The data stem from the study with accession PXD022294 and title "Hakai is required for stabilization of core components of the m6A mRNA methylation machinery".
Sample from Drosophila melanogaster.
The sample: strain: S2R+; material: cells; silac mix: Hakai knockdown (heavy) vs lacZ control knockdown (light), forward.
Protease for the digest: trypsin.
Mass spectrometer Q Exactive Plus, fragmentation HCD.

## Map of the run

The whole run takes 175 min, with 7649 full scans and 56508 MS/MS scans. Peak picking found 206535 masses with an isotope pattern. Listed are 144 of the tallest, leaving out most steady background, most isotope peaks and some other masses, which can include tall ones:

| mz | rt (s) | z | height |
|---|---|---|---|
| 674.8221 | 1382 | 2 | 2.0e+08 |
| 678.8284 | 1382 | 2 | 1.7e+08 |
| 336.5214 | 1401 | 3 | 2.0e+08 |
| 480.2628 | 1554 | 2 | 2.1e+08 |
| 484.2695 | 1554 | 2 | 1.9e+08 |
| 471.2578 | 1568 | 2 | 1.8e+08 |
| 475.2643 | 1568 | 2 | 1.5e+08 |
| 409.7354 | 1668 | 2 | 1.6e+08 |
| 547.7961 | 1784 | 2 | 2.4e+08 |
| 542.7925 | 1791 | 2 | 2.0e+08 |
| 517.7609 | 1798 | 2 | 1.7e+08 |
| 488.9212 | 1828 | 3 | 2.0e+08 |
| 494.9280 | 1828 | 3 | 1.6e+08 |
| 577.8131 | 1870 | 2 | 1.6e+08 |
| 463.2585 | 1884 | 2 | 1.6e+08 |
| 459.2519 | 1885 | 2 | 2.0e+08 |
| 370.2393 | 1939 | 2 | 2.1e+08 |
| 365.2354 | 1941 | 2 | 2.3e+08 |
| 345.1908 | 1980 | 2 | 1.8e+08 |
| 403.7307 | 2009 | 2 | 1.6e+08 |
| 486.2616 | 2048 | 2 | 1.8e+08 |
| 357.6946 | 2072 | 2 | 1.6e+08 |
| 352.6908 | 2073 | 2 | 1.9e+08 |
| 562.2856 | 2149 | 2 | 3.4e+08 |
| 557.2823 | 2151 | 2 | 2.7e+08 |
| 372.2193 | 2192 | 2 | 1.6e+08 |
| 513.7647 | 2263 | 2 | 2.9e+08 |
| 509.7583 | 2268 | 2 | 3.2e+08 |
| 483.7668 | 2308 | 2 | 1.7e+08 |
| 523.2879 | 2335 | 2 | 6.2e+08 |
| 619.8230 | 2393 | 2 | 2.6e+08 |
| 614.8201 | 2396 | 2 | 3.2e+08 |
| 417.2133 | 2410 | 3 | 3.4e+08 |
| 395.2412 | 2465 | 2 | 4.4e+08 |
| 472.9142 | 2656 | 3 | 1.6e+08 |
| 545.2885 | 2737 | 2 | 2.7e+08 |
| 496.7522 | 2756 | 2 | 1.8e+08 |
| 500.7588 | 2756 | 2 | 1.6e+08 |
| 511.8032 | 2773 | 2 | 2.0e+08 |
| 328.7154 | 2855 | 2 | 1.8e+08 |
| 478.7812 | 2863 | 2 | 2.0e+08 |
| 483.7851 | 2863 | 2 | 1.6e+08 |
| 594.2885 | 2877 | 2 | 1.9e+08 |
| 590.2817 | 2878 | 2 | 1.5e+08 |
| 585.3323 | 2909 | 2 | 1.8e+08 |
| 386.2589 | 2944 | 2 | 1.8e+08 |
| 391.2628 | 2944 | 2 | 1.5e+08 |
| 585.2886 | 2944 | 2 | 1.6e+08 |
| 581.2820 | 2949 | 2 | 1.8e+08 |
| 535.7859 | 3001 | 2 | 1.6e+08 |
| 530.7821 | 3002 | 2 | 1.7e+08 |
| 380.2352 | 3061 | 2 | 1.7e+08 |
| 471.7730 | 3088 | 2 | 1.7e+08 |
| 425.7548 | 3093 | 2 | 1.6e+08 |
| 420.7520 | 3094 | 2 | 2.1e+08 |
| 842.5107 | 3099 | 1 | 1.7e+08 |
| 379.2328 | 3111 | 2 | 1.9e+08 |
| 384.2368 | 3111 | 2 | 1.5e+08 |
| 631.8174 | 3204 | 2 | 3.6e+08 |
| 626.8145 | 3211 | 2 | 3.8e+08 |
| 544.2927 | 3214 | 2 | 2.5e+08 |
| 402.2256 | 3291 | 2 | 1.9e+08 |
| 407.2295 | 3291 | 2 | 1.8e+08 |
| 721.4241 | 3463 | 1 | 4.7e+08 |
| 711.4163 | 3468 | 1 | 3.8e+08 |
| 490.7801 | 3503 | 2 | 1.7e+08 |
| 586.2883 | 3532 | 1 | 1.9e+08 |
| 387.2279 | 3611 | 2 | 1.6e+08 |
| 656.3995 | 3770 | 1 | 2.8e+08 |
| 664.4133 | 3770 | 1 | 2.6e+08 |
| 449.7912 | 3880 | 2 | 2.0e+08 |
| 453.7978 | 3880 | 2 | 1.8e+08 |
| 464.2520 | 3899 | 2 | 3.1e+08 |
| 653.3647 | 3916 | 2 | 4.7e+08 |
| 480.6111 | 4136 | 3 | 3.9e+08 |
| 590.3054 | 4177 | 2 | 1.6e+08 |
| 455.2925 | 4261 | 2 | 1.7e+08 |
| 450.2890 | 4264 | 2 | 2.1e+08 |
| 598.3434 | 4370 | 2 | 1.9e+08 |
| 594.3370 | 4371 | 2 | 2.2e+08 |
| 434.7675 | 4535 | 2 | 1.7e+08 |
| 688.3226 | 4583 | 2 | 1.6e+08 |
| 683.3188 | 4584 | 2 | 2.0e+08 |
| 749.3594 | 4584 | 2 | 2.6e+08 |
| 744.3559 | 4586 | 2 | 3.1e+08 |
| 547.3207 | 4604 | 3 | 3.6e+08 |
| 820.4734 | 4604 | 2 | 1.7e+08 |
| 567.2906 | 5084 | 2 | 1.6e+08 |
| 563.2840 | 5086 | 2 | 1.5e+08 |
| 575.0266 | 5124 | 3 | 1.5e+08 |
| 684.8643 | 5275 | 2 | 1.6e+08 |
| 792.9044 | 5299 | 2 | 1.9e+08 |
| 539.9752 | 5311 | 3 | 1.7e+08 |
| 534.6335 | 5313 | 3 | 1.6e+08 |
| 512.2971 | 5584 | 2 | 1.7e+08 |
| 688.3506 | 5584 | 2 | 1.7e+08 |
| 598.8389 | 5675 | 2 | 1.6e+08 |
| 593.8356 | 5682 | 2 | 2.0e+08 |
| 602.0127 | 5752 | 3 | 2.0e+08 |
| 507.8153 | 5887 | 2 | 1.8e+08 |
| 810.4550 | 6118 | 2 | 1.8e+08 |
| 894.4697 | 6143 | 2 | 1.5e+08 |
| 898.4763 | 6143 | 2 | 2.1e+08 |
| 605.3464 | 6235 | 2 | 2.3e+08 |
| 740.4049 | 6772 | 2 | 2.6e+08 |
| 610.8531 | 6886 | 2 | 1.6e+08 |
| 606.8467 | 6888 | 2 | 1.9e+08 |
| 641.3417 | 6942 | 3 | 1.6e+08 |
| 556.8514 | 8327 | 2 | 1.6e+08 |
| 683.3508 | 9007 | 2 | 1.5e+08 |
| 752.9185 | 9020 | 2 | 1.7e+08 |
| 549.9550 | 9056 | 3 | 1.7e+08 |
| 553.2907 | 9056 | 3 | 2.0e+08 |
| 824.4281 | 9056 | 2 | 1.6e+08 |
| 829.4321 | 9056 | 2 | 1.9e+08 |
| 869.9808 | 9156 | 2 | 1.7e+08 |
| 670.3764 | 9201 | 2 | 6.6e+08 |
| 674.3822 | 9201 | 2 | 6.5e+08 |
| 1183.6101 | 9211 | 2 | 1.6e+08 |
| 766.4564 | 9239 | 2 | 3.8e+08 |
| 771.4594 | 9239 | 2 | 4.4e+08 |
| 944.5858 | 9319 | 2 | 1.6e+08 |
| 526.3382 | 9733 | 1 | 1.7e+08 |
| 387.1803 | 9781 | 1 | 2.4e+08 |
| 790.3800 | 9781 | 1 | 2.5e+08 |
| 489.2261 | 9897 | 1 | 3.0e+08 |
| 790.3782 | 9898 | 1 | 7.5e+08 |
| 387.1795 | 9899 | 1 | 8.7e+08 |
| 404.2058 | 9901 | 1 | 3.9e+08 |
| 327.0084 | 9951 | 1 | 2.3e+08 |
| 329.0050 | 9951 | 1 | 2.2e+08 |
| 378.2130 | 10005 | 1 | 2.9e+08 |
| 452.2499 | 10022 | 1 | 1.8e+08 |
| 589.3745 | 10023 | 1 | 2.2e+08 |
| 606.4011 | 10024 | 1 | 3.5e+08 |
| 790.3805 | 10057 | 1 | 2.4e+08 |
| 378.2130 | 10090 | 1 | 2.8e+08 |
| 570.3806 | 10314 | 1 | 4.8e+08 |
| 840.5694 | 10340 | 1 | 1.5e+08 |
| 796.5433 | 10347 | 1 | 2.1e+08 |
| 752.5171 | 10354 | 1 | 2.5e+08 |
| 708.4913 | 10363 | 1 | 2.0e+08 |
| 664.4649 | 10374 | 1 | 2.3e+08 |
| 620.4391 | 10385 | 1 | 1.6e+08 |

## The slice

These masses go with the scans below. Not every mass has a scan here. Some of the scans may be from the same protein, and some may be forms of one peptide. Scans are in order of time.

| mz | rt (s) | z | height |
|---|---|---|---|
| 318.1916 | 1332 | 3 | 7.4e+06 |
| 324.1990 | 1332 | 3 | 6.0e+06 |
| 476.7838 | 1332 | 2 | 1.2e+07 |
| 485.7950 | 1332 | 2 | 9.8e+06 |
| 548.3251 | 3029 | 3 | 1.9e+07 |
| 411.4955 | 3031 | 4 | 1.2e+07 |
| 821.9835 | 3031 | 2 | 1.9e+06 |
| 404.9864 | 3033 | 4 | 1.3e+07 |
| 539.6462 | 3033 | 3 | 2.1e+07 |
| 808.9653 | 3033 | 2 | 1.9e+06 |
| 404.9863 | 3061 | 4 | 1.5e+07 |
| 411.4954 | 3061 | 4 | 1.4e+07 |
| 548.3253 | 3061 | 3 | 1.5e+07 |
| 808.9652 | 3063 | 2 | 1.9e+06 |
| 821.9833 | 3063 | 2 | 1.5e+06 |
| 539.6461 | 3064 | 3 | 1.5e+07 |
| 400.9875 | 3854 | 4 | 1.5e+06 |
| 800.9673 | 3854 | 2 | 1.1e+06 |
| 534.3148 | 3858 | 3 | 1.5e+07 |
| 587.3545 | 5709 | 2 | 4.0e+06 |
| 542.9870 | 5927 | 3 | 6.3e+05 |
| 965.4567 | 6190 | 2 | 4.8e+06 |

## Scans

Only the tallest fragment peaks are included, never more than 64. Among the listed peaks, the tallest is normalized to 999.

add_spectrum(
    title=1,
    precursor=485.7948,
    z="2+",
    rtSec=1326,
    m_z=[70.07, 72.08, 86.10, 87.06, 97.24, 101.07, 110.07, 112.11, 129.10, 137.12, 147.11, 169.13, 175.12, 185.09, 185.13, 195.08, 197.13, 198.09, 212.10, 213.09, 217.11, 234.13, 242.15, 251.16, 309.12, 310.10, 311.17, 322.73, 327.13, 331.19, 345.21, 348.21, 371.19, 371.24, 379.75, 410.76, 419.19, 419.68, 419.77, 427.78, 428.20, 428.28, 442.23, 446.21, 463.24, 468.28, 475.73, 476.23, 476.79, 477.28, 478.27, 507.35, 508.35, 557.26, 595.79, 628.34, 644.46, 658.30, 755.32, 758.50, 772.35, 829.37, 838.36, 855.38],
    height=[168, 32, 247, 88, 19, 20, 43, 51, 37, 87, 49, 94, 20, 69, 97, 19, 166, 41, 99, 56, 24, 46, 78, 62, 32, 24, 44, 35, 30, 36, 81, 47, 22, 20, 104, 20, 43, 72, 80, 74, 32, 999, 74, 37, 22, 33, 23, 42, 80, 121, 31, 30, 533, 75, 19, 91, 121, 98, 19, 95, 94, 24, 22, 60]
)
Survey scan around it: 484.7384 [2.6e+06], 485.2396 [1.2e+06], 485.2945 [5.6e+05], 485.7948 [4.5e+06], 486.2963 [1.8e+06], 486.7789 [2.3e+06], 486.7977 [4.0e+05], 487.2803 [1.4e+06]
Best candidate: DPNK[+8.0142]PIIR[+10.0083] (very strong, 99%)
Ion assignments: y1 = 185.13 | y4 = 508.35 | y5 = 644.46 | y5^2 = 322.73 | y6 = 758.50 | y6^2 = 379.75 | y7^2 = 428.28 | b2 = 213.09 | b3 = 327.13 | b4 = 463.24 | y6-17^2 = 371.24 | y7-17^2 = 419.77 | b2-18 = 195.08 | b3-18 = 309.12 | b3-17 = 310.10 | b4-17 = 446.21 | a2 = 185.09 | p-18^2 = 476.79 | p-17^2 = 477.28 | int(PN) = 212.10 | int(NK[+8.0142]) = 251.16 | int(PNK[+8.0142]) = 348.21 | immonium P = 70.07 | immonium L/I = 86.10 | immonium N = 87.06

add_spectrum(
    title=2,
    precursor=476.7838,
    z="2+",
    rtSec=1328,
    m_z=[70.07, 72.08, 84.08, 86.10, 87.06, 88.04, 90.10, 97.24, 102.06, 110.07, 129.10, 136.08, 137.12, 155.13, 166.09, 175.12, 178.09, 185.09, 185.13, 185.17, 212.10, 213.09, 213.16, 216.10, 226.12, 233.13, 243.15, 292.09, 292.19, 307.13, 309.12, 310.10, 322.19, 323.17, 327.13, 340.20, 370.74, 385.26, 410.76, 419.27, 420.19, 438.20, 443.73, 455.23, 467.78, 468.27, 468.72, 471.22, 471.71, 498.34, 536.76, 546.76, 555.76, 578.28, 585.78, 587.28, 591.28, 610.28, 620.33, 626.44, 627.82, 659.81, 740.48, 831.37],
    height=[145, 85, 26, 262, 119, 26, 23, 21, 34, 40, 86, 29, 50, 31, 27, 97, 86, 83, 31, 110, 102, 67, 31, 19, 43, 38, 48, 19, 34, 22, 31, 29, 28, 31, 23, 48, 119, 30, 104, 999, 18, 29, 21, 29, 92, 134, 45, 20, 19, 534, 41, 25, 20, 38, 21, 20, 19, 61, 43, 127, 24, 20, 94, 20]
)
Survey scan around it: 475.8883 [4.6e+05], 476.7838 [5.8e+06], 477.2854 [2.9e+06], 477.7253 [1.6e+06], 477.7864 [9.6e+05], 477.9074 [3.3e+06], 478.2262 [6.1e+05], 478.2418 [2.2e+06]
Compared with scan 1, this peptide measures about 18.02 Da lighter. Recurring here: scan 1's b2 and b3. Moved by the same mass, divided by the ion's charge: that scan's y5 to 626.44, y6 to 740.48, y6^2 to 370.74, y7^2 to 419.27.
Best candidate: DPNKPIIR (very strong, 99%)
Ion assignments: y1 = 175.12 | y4 = 498.34 | y5 = 626.44 | y6 = 740.48 | y6^2 = 370.74 | y7^2 = 419.27 | b2 = 213.09 | b3 = 327.13 | b4 = 455.23 | y7-17^2 = 410.76 | b3-18 = 309.12 | b3-17 = 310.10 | b4-17 = 438.20 | a1 = 88.04 | a2 = 185.09 | p-18^2 = 467.78 | p-17^2 = 468.27 | int(PN) = 212.10 | int(NK) = 243.15 | int(PNK) = 340.20 | immonium P = 70.07 | immonium K-17 = 84.08 | immonium L/I = 86.10 | immonium N = 87.06

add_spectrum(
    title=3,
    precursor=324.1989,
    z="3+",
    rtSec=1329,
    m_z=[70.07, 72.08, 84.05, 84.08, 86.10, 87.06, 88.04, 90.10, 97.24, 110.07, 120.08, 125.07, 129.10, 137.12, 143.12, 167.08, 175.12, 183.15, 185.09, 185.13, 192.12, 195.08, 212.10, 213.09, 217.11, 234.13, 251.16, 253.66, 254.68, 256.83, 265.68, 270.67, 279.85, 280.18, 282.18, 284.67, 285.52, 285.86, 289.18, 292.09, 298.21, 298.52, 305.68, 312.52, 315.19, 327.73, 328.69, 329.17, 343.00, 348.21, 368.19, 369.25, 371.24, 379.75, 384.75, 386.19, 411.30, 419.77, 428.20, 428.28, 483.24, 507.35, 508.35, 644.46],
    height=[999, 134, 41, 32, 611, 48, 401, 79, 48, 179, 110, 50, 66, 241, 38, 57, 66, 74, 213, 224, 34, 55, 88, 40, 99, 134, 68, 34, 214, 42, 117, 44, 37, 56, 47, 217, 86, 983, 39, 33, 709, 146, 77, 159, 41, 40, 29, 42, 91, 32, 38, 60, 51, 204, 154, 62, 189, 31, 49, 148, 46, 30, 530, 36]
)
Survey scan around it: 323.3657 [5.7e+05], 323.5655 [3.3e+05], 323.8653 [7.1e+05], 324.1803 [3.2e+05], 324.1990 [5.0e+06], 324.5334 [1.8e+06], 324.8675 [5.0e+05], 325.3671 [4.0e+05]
Same neutral mass as scan 1, at another charge and at about the same time. Shared peaks include that scan's b2, y1, y4, y5, y6^2 and y7^2.
Best candidate: DPNK[+8.0142]PIIR[+10.0083] (very strong, 99%)
Ion assignments: y1 = 185.13 | y2 = 298.21 | y3 = 411.30 | y4 = 508.35 | y4^2 = 254.68 | y5 = 644.46 | y6^2 = 379.75 | y7^2 = 428.28 | y7^3 = 285.86 | b2 = 213.09 | y6-17^2 = 371.24 | y7-17^2 = 419.77 | b2-18 = 195.08 | a1 = 88.04 | a2 = 185.09 | int(PN) = 212.10 | int(NK[+8.0142]) = 251.16 | int(PNK[+8.0142]) = 348.21 | immonium P = 70.07 | immonium L/I = 86.10 | immonium N = 87.06

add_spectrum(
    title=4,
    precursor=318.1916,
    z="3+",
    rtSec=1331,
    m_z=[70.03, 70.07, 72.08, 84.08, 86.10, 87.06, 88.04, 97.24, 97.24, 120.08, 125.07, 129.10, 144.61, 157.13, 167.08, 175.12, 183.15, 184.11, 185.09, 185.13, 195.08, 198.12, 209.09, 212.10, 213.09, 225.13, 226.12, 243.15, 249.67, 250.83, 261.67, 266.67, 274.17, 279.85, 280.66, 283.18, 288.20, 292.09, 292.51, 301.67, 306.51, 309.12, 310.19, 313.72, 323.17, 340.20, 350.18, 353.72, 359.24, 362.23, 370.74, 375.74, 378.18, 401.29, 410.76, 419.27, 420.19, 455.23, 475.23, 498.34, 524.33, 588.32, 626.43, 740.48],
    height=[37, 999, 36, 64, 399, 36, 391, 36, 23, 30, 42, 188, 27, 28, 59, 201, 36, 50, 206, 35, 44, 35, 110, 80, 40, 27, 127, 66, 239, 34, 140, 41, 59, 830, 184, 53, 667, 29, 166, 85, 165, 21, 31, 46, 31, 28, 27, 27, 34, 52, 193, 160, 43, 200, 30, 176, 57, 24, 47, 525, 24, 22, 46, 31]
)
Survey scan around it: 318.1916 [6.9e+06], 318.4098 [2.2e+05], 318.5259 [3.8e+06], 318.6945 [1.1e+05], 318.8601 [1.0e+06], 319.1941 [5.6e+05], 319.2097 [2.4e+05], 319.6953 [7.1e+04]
Same neutral mass as scan 2, at another charge and at about the same time. Recurring here: that scan's b2, b4, y1, y4, y5, y6, y6^2 and y7^2.
Best candidate: DPNKPIIR (very strong, 99%)
Ion assignments: y1 = 175.12 | y2 = 288.20 | y2^2 = 144.61 | y3 = 401.29 | y4 = 498.34 | y4^2 = 249.67 | y5 = 626.43 | y5^2 = 313.72 | y6 = 740.48 | y6^2 = 370.74 | y7^2 = 419.27 | y7^3 = 279.85 | b2 = 213.09 | b4 = 455.23 | y6-17^2 = 362.23 | y7-17^2 = 410.76 | b2-18 = 195.08 | b3-18 = 309.12 | a1 = 88.04 | a2 = 185.09 | int(PN-28) = 184.11 | int(PN) = 212.10 | int(NK) = 243.15 | int(PNK) = 340.20 | immonium P = 70.07 | immonium K-17 = 84.08 | immonium L/I = 86.10 | immonium N = 87.06

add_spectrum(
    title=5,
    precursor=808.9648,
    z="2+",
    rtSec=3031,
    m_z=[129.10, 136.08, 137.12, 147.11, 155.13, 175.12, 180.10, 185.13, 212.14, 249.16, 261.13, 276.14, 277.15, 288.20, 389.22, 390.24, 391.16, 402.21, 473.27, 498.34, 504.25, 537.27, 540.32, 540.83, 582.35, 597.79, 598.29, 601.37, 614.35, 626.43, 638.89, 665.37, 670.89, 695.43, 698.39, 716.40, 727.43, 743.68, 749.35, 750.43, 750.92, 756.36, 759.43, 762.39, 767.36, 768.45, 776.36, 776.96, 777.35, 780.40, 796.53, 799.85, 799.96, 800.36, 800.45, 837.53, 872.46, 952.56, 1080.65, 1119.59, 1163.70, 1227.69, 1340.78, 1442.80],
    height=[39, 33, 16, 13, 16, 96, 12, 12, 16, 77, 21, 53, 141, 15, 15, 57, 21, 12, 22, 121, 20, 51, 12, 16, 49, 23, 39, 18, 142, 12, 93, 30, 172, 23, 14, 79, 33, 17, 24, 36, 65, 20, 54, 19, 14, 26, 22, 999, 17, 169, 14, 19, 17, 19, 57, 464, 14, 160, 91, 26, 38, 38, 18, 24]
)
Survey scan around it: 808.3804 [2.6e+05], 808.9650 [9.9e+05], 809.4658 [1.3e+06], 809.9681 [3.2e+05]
Against scan 2, the neutral mass is about 664.36 Da heavier. Shared peaks include that scan's y1, y4 and y5. Moved by the same mass: that scan's b4 to 1119.59 (b9 here).
Best candidate: YLIM[+15.9949]KDPNKPIIR (very strong, 99%)
Ion assignments: y1 = 175.12 | y2 = 288.20 | y4 = 498.34 | y5 = 626.43 | y7 = 837.53 | y8 = 952.56 | y9 = 1080.65 | y9^2 = 540.83 | y10 = 1227.69 | y10^2 = 614.35 | y11 = 1340.78 | y11^2 = 670.89 | y12^2 = 727.43 | b2 = 277.15 | b3 = 390.24 | b4 = 537.27 | b5 = 665.37 | b6 = 780.40 | b9 = 1119.59 | b12 = 1442.80 | y10-64 = 1163.70 | y10-64^2 = 582.35 | y11-64^2 = 638.89 | y12-64^2 = 695.43 | b4-64 = 473.27 | b5-64 = 601.37 | b6-64 = 716.40 | b6-18 = 762.39 | a2 = 249.16 | p-64^2 = 776.96 | p-18^2 = 799.96 | p-17^2 = 800.45 | int(IM[+15.9949]) = 261.13 | int(M[+15.9949]K) = 276.14 | int(IM[+15.9949]K) = 389.22 | int(M[+15.9949]KD) = 391.16 | int(IM[+15.9949]KD) = 504.25 | immonium Y = 136.08

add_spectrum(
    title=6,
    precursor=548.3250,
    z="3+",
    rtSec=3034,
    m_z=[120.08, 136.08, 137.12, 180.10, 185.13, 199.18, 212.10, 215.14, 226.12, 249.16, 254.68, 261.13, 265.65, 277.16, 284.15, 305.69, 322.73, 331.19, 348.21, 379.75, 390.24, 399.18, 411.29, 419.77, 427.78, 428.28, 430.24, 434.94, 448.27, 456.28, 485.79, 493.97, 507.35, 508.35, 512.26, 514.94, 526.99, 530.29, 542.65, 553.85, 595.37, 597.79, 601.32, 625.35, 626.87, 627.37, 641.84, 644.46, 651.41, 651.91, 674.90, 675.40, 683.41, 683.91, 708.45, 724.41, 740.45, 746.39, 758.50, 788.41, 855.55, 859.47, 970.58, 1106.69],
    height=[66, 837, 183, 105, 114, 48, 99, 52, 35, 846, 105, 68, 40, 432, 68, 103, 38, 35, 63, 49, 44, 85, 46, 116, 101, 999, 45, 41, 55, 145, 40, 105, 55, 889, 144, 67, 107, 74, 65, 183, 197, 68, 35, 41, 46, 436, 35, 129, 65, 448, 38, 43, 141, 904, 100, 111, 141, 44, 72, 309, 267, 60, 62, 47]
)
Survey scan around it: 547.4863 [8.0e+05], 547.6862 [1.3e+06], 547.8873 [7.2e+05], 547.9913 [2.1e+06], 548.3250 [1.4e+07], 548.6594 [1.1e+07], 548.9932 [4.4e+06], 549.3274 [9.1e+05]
Compared with scan 5, the neutral mass is about 26.04 Da heavier. Recurring here: scan 5's b2 and b3. Moved by the same mass, divided by the ion's charge: that scan's y9 to 1106.69, y9^2 to 553.85, y10^2 to 627.37, y11^2 to 683.91, y12^2 to 740.45.
Best candidate: YLIM[+15.9949]K[+8.0142]DPNK[+8.0142]PIIR[+10.0083] (very strong, 99%)
Ion assignments: y1 = 185.13 | y3 = 411.29 | y4 = 508.35 | y4^2 = 254.68 | y5 = 644.46 | y5^2 = 322.73 | y6 = 758.50 | y6^2 = 379.75 | y7 = 855.55 | y7^2 = 428.28 | y8 = 970.58 | y8^2 = 485.79 | y9 = 1106.69 | y9^2 = 553.85 | y10^2 = 627.37 | y11^2 = 683.91 | y11^3 = 456.28 | y12^2 = 740.45 | y12^3 = 493.97 | b2 = 277.16 | b3 = 390.24 | b6 = 788.41 | y7-17^2 = 419.77 | y10-64^2 = 595.37 | y11-64^2 = 651.91 | y11-18^2 = 674.90 | y11-17^2 = 675.40 | y12-64^2 = 708.45 | b6-64 = 724.41 | a2 = 249.16 | p-64^3 = 526.99 | p-17^3 = 542.65 | int(PN) = 212.10 | int(IM[+15.9949]) = 261.13 | int(M[+15.9949]K[+8.0142]) = 284.15 | int(PNK[+8.0142]) = 348.21 | int(M[+15.9949]K[+8.0142]D) = 399.18 | int(IM[+15.9949]K[+8.0142]D) = 512.26 | immonium Y = 136.08

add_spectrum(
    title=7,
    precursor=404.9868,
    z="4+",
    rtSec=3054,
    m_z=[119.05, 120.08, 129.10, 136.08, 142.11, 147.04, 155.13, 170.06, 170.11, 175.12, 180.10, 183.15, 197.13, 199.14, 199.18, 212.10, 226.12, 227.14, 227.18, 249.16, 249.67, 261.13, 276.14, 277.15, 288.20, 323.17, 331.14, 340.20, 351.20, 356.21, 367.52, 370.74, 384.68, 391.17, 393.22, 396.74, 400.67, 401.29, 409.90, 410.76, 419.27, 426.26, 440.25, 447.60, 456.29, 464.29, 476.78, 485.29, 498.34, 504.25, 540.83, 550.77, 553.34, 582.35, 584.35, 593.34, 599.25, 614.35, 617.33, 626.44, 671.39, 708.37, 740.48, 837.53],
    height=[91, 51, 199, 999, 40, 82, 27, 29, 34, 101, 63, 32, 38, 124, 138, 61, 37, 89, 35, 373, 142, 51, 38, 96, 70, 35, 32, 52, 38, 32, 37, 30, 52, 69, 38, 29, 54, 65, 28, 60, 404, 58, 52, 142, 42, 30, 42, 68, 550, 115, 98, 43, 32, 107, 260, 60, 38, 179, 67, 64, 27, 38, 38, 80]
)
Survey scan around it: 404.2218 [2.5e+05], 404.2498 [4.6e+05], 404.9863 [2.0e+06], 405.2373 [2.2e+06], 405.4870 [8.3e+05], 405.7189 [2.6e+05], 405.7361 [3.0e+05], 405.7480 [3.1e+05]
Same neutral mass as scan 5, at another charge and at about the same time. The peaks in common include scan 5's b2, y1, y2, y4, y5, y7, y9^2 and y10^2.
Best candidate: YLIM[+15.9949]KDPNKPIIR (very strong, 99%)
Ion assignments: y1 = 175.12 | y2 = 288.20 | y3 = 401.29 | y4 = 498.34 | y4^2 = 249.67 | y5 = 626.44 | y6 = 740.48 | y6^2 = 370.74 | y7 = 837.53 | y7^2 = 419.27 | y8^2 = 476.78 | y9^2 = 540.83 | y10^2 = 614.35 | y10^3 = 409.90 | y11^3 = 447.60 | y12^3 = 485.29 | b2 = 277.15 | y7-17^2 = 410.76 | y10-64^2 = 582.35 | a2 = 249.16 | int(LI-28) = 199.18 | int(PN) = 212.10 | int(LI) = 227.18 | int(IM[+15.9949]) = 261.13 | int(M[+15.9949]K) = 276.14 | int(PNK) = 340.20 | int(M[+15.9949]KD) = 391.17 | int(IM[+15.9949]KD) = 504.25 | immonium Y = 136.08

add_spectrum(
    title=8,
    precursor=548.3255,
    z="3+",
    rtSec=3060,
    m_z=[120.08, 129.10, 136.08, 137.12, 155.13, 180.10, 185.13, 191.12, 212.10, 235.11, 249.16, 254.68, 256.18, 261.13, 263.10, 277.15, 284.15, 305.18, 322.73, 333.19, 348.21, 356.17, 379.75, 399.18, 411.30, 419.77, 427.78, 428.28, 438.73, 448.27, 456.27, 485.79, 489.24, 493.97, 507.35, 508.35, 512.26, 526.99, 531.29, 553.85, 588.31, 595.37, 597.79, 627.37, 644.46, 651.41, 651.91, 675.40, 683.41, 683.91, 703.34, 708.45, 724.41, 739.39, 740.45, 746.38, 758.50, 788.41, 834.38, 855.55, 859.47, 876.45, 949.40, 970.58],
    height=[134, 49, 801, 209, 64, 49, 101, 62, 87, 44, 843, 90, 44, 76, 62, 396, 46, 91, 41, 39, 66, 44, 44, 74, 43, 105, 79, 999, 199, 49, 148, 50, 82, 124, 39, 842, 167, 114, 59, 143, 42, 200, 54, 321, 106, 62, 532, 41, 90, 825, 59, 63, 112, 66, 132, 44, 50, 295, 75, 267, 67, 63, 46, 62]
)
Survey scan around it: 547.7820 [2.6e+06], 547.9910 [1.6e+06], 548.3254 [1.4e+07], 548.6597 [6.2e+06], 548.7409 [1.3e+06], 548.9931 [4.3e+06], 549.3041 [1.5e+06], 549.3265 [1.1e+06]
The same precursor as scan 6 and at about the same time. Recurring here: scan 6's y8, y8^2, y9^2, y10^2, y11^2, y11^3, y12^2 and y12^3.
Best candidate: YLIM[+15.9949]K[+8.0142]DPNK[+8.0142]PIIR[+10.0083] (very strong, 99%)
Ion assignments: y1 = 185.13 | y3 = 411.30 | y4 = 508.35 | y4^2 = 254.68 | y5 = 644.46 | y5^2 = 322.73 | y6 = 758.50 | y6^2 = 379.75 | y7 = 855.55 | y7^2 = 428.28 | y8 = 970.58 | y8^2 = 485.79 | y9^2 = 553.85 | y10^2 = 627.37 | y11^2 = 683.91 | y11^3 = 456.27 | y12^2 = 740.45 | y12^3 = 493.97 | b2 = 277.15 | b6 = 788.41 | y7-17^2 = 419.77 | y10-64^2 = 595.37 | y11-64^2 = 651.91 | y11-17^2 = 675.40 | y12-64^2 = 708.45 | b6-64 = 724.41 | a2 = 249.16 | p-64^3 = 526.99 | int(PN) = 212.10 | int(IM[+15.9949]) = 261.13 | int(M[+15.9949]K[+8.0142]) = 284.15 | int(PNK[+8.0142]) = 348.21 | int(M[+15.9949]K[+8.0142]D) = 399.18 | int(IM[+15.9949]K[+8.0142]D) = 512.26 | immonium Y = 136.08

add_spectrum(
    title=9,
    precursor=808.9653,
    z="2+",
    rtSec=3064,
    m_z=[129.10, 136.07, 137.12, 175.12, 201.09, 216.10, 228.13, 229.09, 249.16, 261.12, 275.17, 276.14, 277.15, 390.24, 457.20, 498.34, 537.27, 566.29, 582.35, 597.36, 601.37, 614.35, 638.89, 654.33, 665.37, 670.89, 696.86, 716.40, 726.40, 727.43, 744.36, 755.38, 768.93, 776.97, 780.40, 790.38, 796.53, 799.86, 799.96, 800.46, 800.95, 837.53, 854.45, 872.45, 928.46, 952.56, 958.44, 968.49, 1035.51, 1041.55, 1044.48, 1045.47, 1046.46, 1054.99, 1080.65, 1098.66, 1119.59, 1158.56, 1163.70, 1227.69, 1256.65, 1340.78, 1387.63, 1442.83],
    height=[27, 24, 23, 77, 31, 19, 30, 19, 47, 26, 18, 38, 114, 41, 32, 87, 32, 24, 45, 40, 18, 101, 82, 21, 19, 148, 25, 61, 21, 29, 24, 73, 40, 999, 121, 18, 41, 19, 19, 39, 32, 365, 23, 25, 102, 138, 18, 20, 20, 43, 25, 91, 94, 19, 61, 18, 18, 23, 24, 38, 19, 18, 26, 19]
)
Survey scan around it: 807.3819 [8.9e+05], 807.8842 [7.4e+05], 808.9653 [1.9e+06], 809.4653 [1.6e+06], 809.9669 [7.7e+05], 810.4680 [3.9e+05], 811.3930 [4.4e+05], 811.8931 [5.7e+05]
The same precursor as scan 5. Shared peaks include that scan's y7, y8, y9, y10, y10^2, y11, y11^2 and y12^2.
Best candidate: YLIM[+15.9949]KDPNKPIIR (very strong, 99%)
Ion assignments: y1 = 175.12 | y4 = 498.34 | y7 = 837.53 | y8 = 952.56 | y9 = 1080.65 | y10 = 1227.69 | y10^2 = 614.35 | y11 = 1340.78 | y11^2 = 670.89 | y12^2 = 727.43 | b2 = 277.15 | b3 = 390.24 | b4 = 537.27 | b5 = 665.37 | b6 = 780.40 | b9 = 1119.59 | y10-64^2 = 582.35 | y11-64^2 = 638.89 | b5-64 = 601.37 | b6-64 = 716.40 | a2 = 249.16 | p-64^2 = 776.97 | p-18^2 = 799.96 | p-17^2 = 800.46 | immonium Y = 136.07

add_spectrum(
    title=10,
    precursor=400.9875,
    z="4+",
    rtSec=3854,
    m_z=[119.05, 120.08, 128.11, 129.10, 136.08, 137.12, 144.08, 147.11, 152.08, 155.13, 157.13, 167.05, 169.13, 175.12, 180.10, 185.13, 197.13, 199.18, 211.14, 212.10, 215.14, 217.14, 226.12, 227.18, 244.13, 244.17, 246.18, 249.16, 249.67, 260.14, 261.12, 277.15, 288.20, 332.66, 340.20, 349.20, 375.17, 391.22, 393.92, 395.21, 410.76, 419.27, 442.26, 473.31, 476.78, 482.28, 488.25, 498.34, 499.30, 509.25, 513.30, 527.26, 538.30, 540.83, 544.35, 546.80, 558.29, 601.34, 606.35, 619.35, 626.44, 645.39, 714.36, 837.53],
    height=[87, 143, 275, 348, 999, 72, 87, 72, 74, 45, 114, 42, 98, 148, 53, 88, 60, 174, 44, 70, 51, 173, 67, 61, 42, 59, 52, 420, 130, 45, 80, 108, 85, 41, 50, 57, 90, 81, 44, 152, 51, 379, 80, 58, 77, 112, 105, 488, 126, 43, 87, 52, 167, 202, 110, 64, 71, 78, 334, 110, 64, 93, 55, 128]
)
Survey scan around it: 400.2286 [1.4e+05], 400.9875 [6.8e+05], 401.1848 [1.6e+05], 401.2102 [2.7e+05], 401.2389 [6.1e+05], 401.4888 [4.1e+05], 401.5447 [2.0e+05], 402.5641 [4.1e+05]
Compared with scan 5, the neutral mass is about 15.99 Da lighter. Recurring here: scan 5's b2, y1, y2, y4, y5, y7 and y9^2. Moved by the same mass, divided by the ion's charge: scan 5's y10^2 to 606.35.
Best candidate: YLIMKDPNKPIIR (very strong, 99%)
Ion assignments: y1 = 175.12 | y2 = 288.20 | y4 = 498.34 | y4^2 = 249.67 | y5 = 626.44 | y7 = 837.53 | y7^2 = 419.27 | y8^2 = 476.78 | y9^2 = 540.83 | y10^2 = 606.35 | y11^3 = 442.26 | b2 = 277.15 | b8^2 = 488.25 | y7-17^2 = 410.76 | a2 = 249.16 | int(LI-28) = 199.18 | int(PI) = 211.14 | int(PN) = 212.10 | int(LI) = 227.18 | int(KD) = 244.13 | int(MK) = 260.14 | int(PNK) = 340.20 | int(MKD) = 375.17 | immonium Y = 136.08

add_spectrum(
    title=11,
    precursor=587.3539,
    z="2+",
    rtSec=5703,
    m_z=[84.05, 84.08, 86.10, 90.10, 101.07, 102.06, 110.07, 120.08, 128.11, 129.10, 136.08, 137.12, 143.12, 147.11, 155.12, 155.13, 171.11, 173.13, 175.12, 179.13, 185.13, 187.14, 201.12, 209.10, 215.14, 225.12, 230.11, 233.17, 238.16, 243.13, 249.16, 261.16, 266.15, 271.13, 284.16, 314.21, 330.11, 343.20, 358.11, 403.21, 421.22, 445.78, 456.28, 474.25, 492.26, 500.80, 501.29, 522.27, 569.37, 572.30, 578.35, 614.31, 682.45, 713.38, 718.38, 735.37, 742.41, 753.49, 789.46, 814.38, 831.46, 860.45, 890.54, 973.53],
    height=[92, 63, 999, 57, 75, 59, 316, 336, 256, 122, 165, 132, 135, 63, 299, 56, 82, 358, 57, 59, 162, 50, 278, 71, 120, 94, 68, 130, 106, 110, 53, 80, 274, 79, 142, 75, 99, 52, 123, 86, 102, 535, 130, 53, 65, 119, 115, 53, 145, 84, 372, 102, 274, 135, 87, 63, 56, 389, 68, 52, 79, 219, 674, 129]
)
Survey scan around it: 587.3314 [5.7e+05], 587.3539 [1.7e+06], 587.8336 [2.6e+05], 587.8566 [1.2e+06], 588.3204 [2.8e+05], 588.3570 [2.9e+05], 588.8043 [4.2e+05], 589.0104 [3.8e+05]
Best candidate: unknown

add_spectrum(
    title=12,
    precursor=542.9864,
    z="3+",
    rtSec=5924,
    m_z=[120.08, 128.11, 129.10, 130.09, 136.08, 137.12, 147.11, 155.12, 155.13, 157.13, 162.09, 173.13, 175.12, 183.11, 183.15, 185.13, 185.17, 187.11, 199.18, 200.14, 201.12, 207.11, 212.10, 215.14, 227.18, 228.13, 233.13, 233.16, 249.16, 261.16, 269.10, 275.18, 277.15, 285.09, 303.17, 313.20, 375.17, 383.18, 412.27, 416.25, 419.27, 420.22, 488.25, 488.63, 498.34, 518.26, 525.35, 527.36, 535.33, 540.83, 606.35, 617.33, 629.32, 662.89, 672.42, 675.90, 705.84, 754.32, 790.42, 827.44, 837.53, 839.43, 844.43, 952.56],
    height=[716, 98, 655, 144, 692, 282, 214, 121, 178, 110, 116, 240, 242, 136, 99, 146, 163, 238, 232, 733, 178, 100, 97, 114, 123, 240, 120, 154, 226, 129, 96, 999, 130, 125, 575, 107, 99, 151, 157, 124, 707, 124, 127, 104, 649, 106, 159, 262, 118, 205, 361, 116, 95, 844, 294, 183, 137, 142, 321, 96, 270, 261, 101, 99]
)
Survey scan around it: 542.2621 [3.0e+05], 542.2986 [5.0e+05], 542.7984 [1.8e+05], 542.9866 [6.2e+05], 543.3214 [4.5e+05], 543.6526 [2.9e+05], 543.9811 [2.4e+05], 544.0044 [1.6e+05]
Against scan 10, the neutral mass is about 26.02 Da heavier. Shared peaks include that scan's y1, y4, y7, y7^2, y9^2 and y10^2. Shifted by that mass: scan 10's b2 to 303.17.
Best candidate: [+26.0157]-YLIMKDPNKPIIR (moderate, 65%)
Ion assignments: y1 = 175.12 | y4 = 498.34 | y7 = 837.53 | y7^2 = 419.27 | y8 = 952.56 | y9^2 = 540.83 | y10^2 = 606.35 | y11^2 = 662.89 | b2 = 303.17 | b3 = 416.25 | b6 = 790.42 | a1 = 162.09 | a2 = 275.18 | int(LI-28) = 199.18 | int(PN) = 212.10 | int(LI) = 227.18 | int(MKD) = 375.17 | int(IMKD) = 488.25 | immonium Y = 136.08

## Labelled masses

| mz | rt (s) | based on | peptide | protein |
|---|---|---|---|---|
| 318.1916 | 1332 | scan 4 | DPNKPIIR | eIF3d1 |
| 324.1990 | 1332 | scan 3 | DPNK[+8.0142]PIIR[+10.0083] | eIF3d1 |
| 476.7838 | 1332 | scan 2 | DPNKPIIR | eIF3d1 |
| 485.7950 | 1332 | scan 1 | DPNK[+8.0142]PIIR[+10.0083] | eIF3d1 |
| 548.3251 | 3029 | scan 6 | YLIM[+15.9949]K[+8.0142]DPNK[+8.0142]PIIR[+10.0083] | eIF3d1 |
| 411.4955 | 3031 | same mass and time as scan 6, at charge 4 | YLIM[+15.9949]K[+8.0142]DPNK[+8.0142]PIIR[+10.0083] | eIF3d1 |
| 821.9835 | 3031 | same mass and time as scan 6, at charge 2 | YLIM[+15.9949]K[+8.0142]DPNK[+8.0142]PIIR[+10.0083] | eIF3d1 |
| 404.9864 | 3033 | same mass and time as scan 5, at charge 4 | YLIM[+15.9949]KDPNKPIIR | eIF3d1 |
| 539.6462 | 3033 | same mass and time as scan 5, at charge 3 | YLIM[+15.9949]KDPNKPIIR | eIF3d1 |
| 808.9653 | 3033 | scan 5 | YLIM[+15.9949]KDPNKPIIR | eIF3d1 |
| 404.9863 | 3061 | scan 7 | YLIM[+15.9949]KDPNKPIIR | eIF3d1 |
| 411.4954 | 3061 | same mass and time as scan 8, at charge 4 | YLIM[+15.9949]K[+8.0142]DPNK[+8.0142]PIIR[+10.0083] | eIF3d1 |
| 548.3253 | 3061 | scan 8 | YLIM[+15.9949]K[+8.0142]DPNK[+8.0142]PIIR[+10.0083] | eIF3d1 |
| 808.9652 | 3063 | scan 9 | YLIM[+15.9949]KDPNKPIIR | eIF3d1 |
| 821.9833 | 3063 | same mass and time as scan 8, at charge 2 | YLIM[+15.9949]K[+8.0142]DPNK[+8.0142]PIIR[+10.0083] | eIF3d1 |
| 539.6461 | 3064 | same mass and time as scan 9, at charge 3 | YLIM[+15.9949]KDPNKPIIR | eIF3d1 |
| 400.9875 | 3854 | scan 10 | YLIMKDPNKPIIR | eIF3d1 |
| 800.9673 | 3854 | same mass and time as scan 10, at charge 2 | YLIMKDPNKPIIR | eIF3d1 |
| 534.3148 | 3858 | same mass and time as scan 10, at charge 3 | YLIMKDPNKPIIR | eIF3d1 |
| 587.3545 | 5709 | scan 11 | unknown | - |
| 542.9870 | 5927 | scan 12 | [+26.0157]-YLIMKDPNKPIIR (uncertain) | eIF3d1, if the peptide is right |
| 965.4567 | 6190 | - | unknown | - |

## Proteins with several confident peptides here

- Scans 1, 2, 3, 4, 5, 6, 7, 8, 9 and 10: 2 peptides of Eukaryotic translation initiation factor 3 subunit D-1 (eIF3d1, Q9VCK0). These scans cover residues 513-525 of its 560 residues. Scan 12 may belong here too.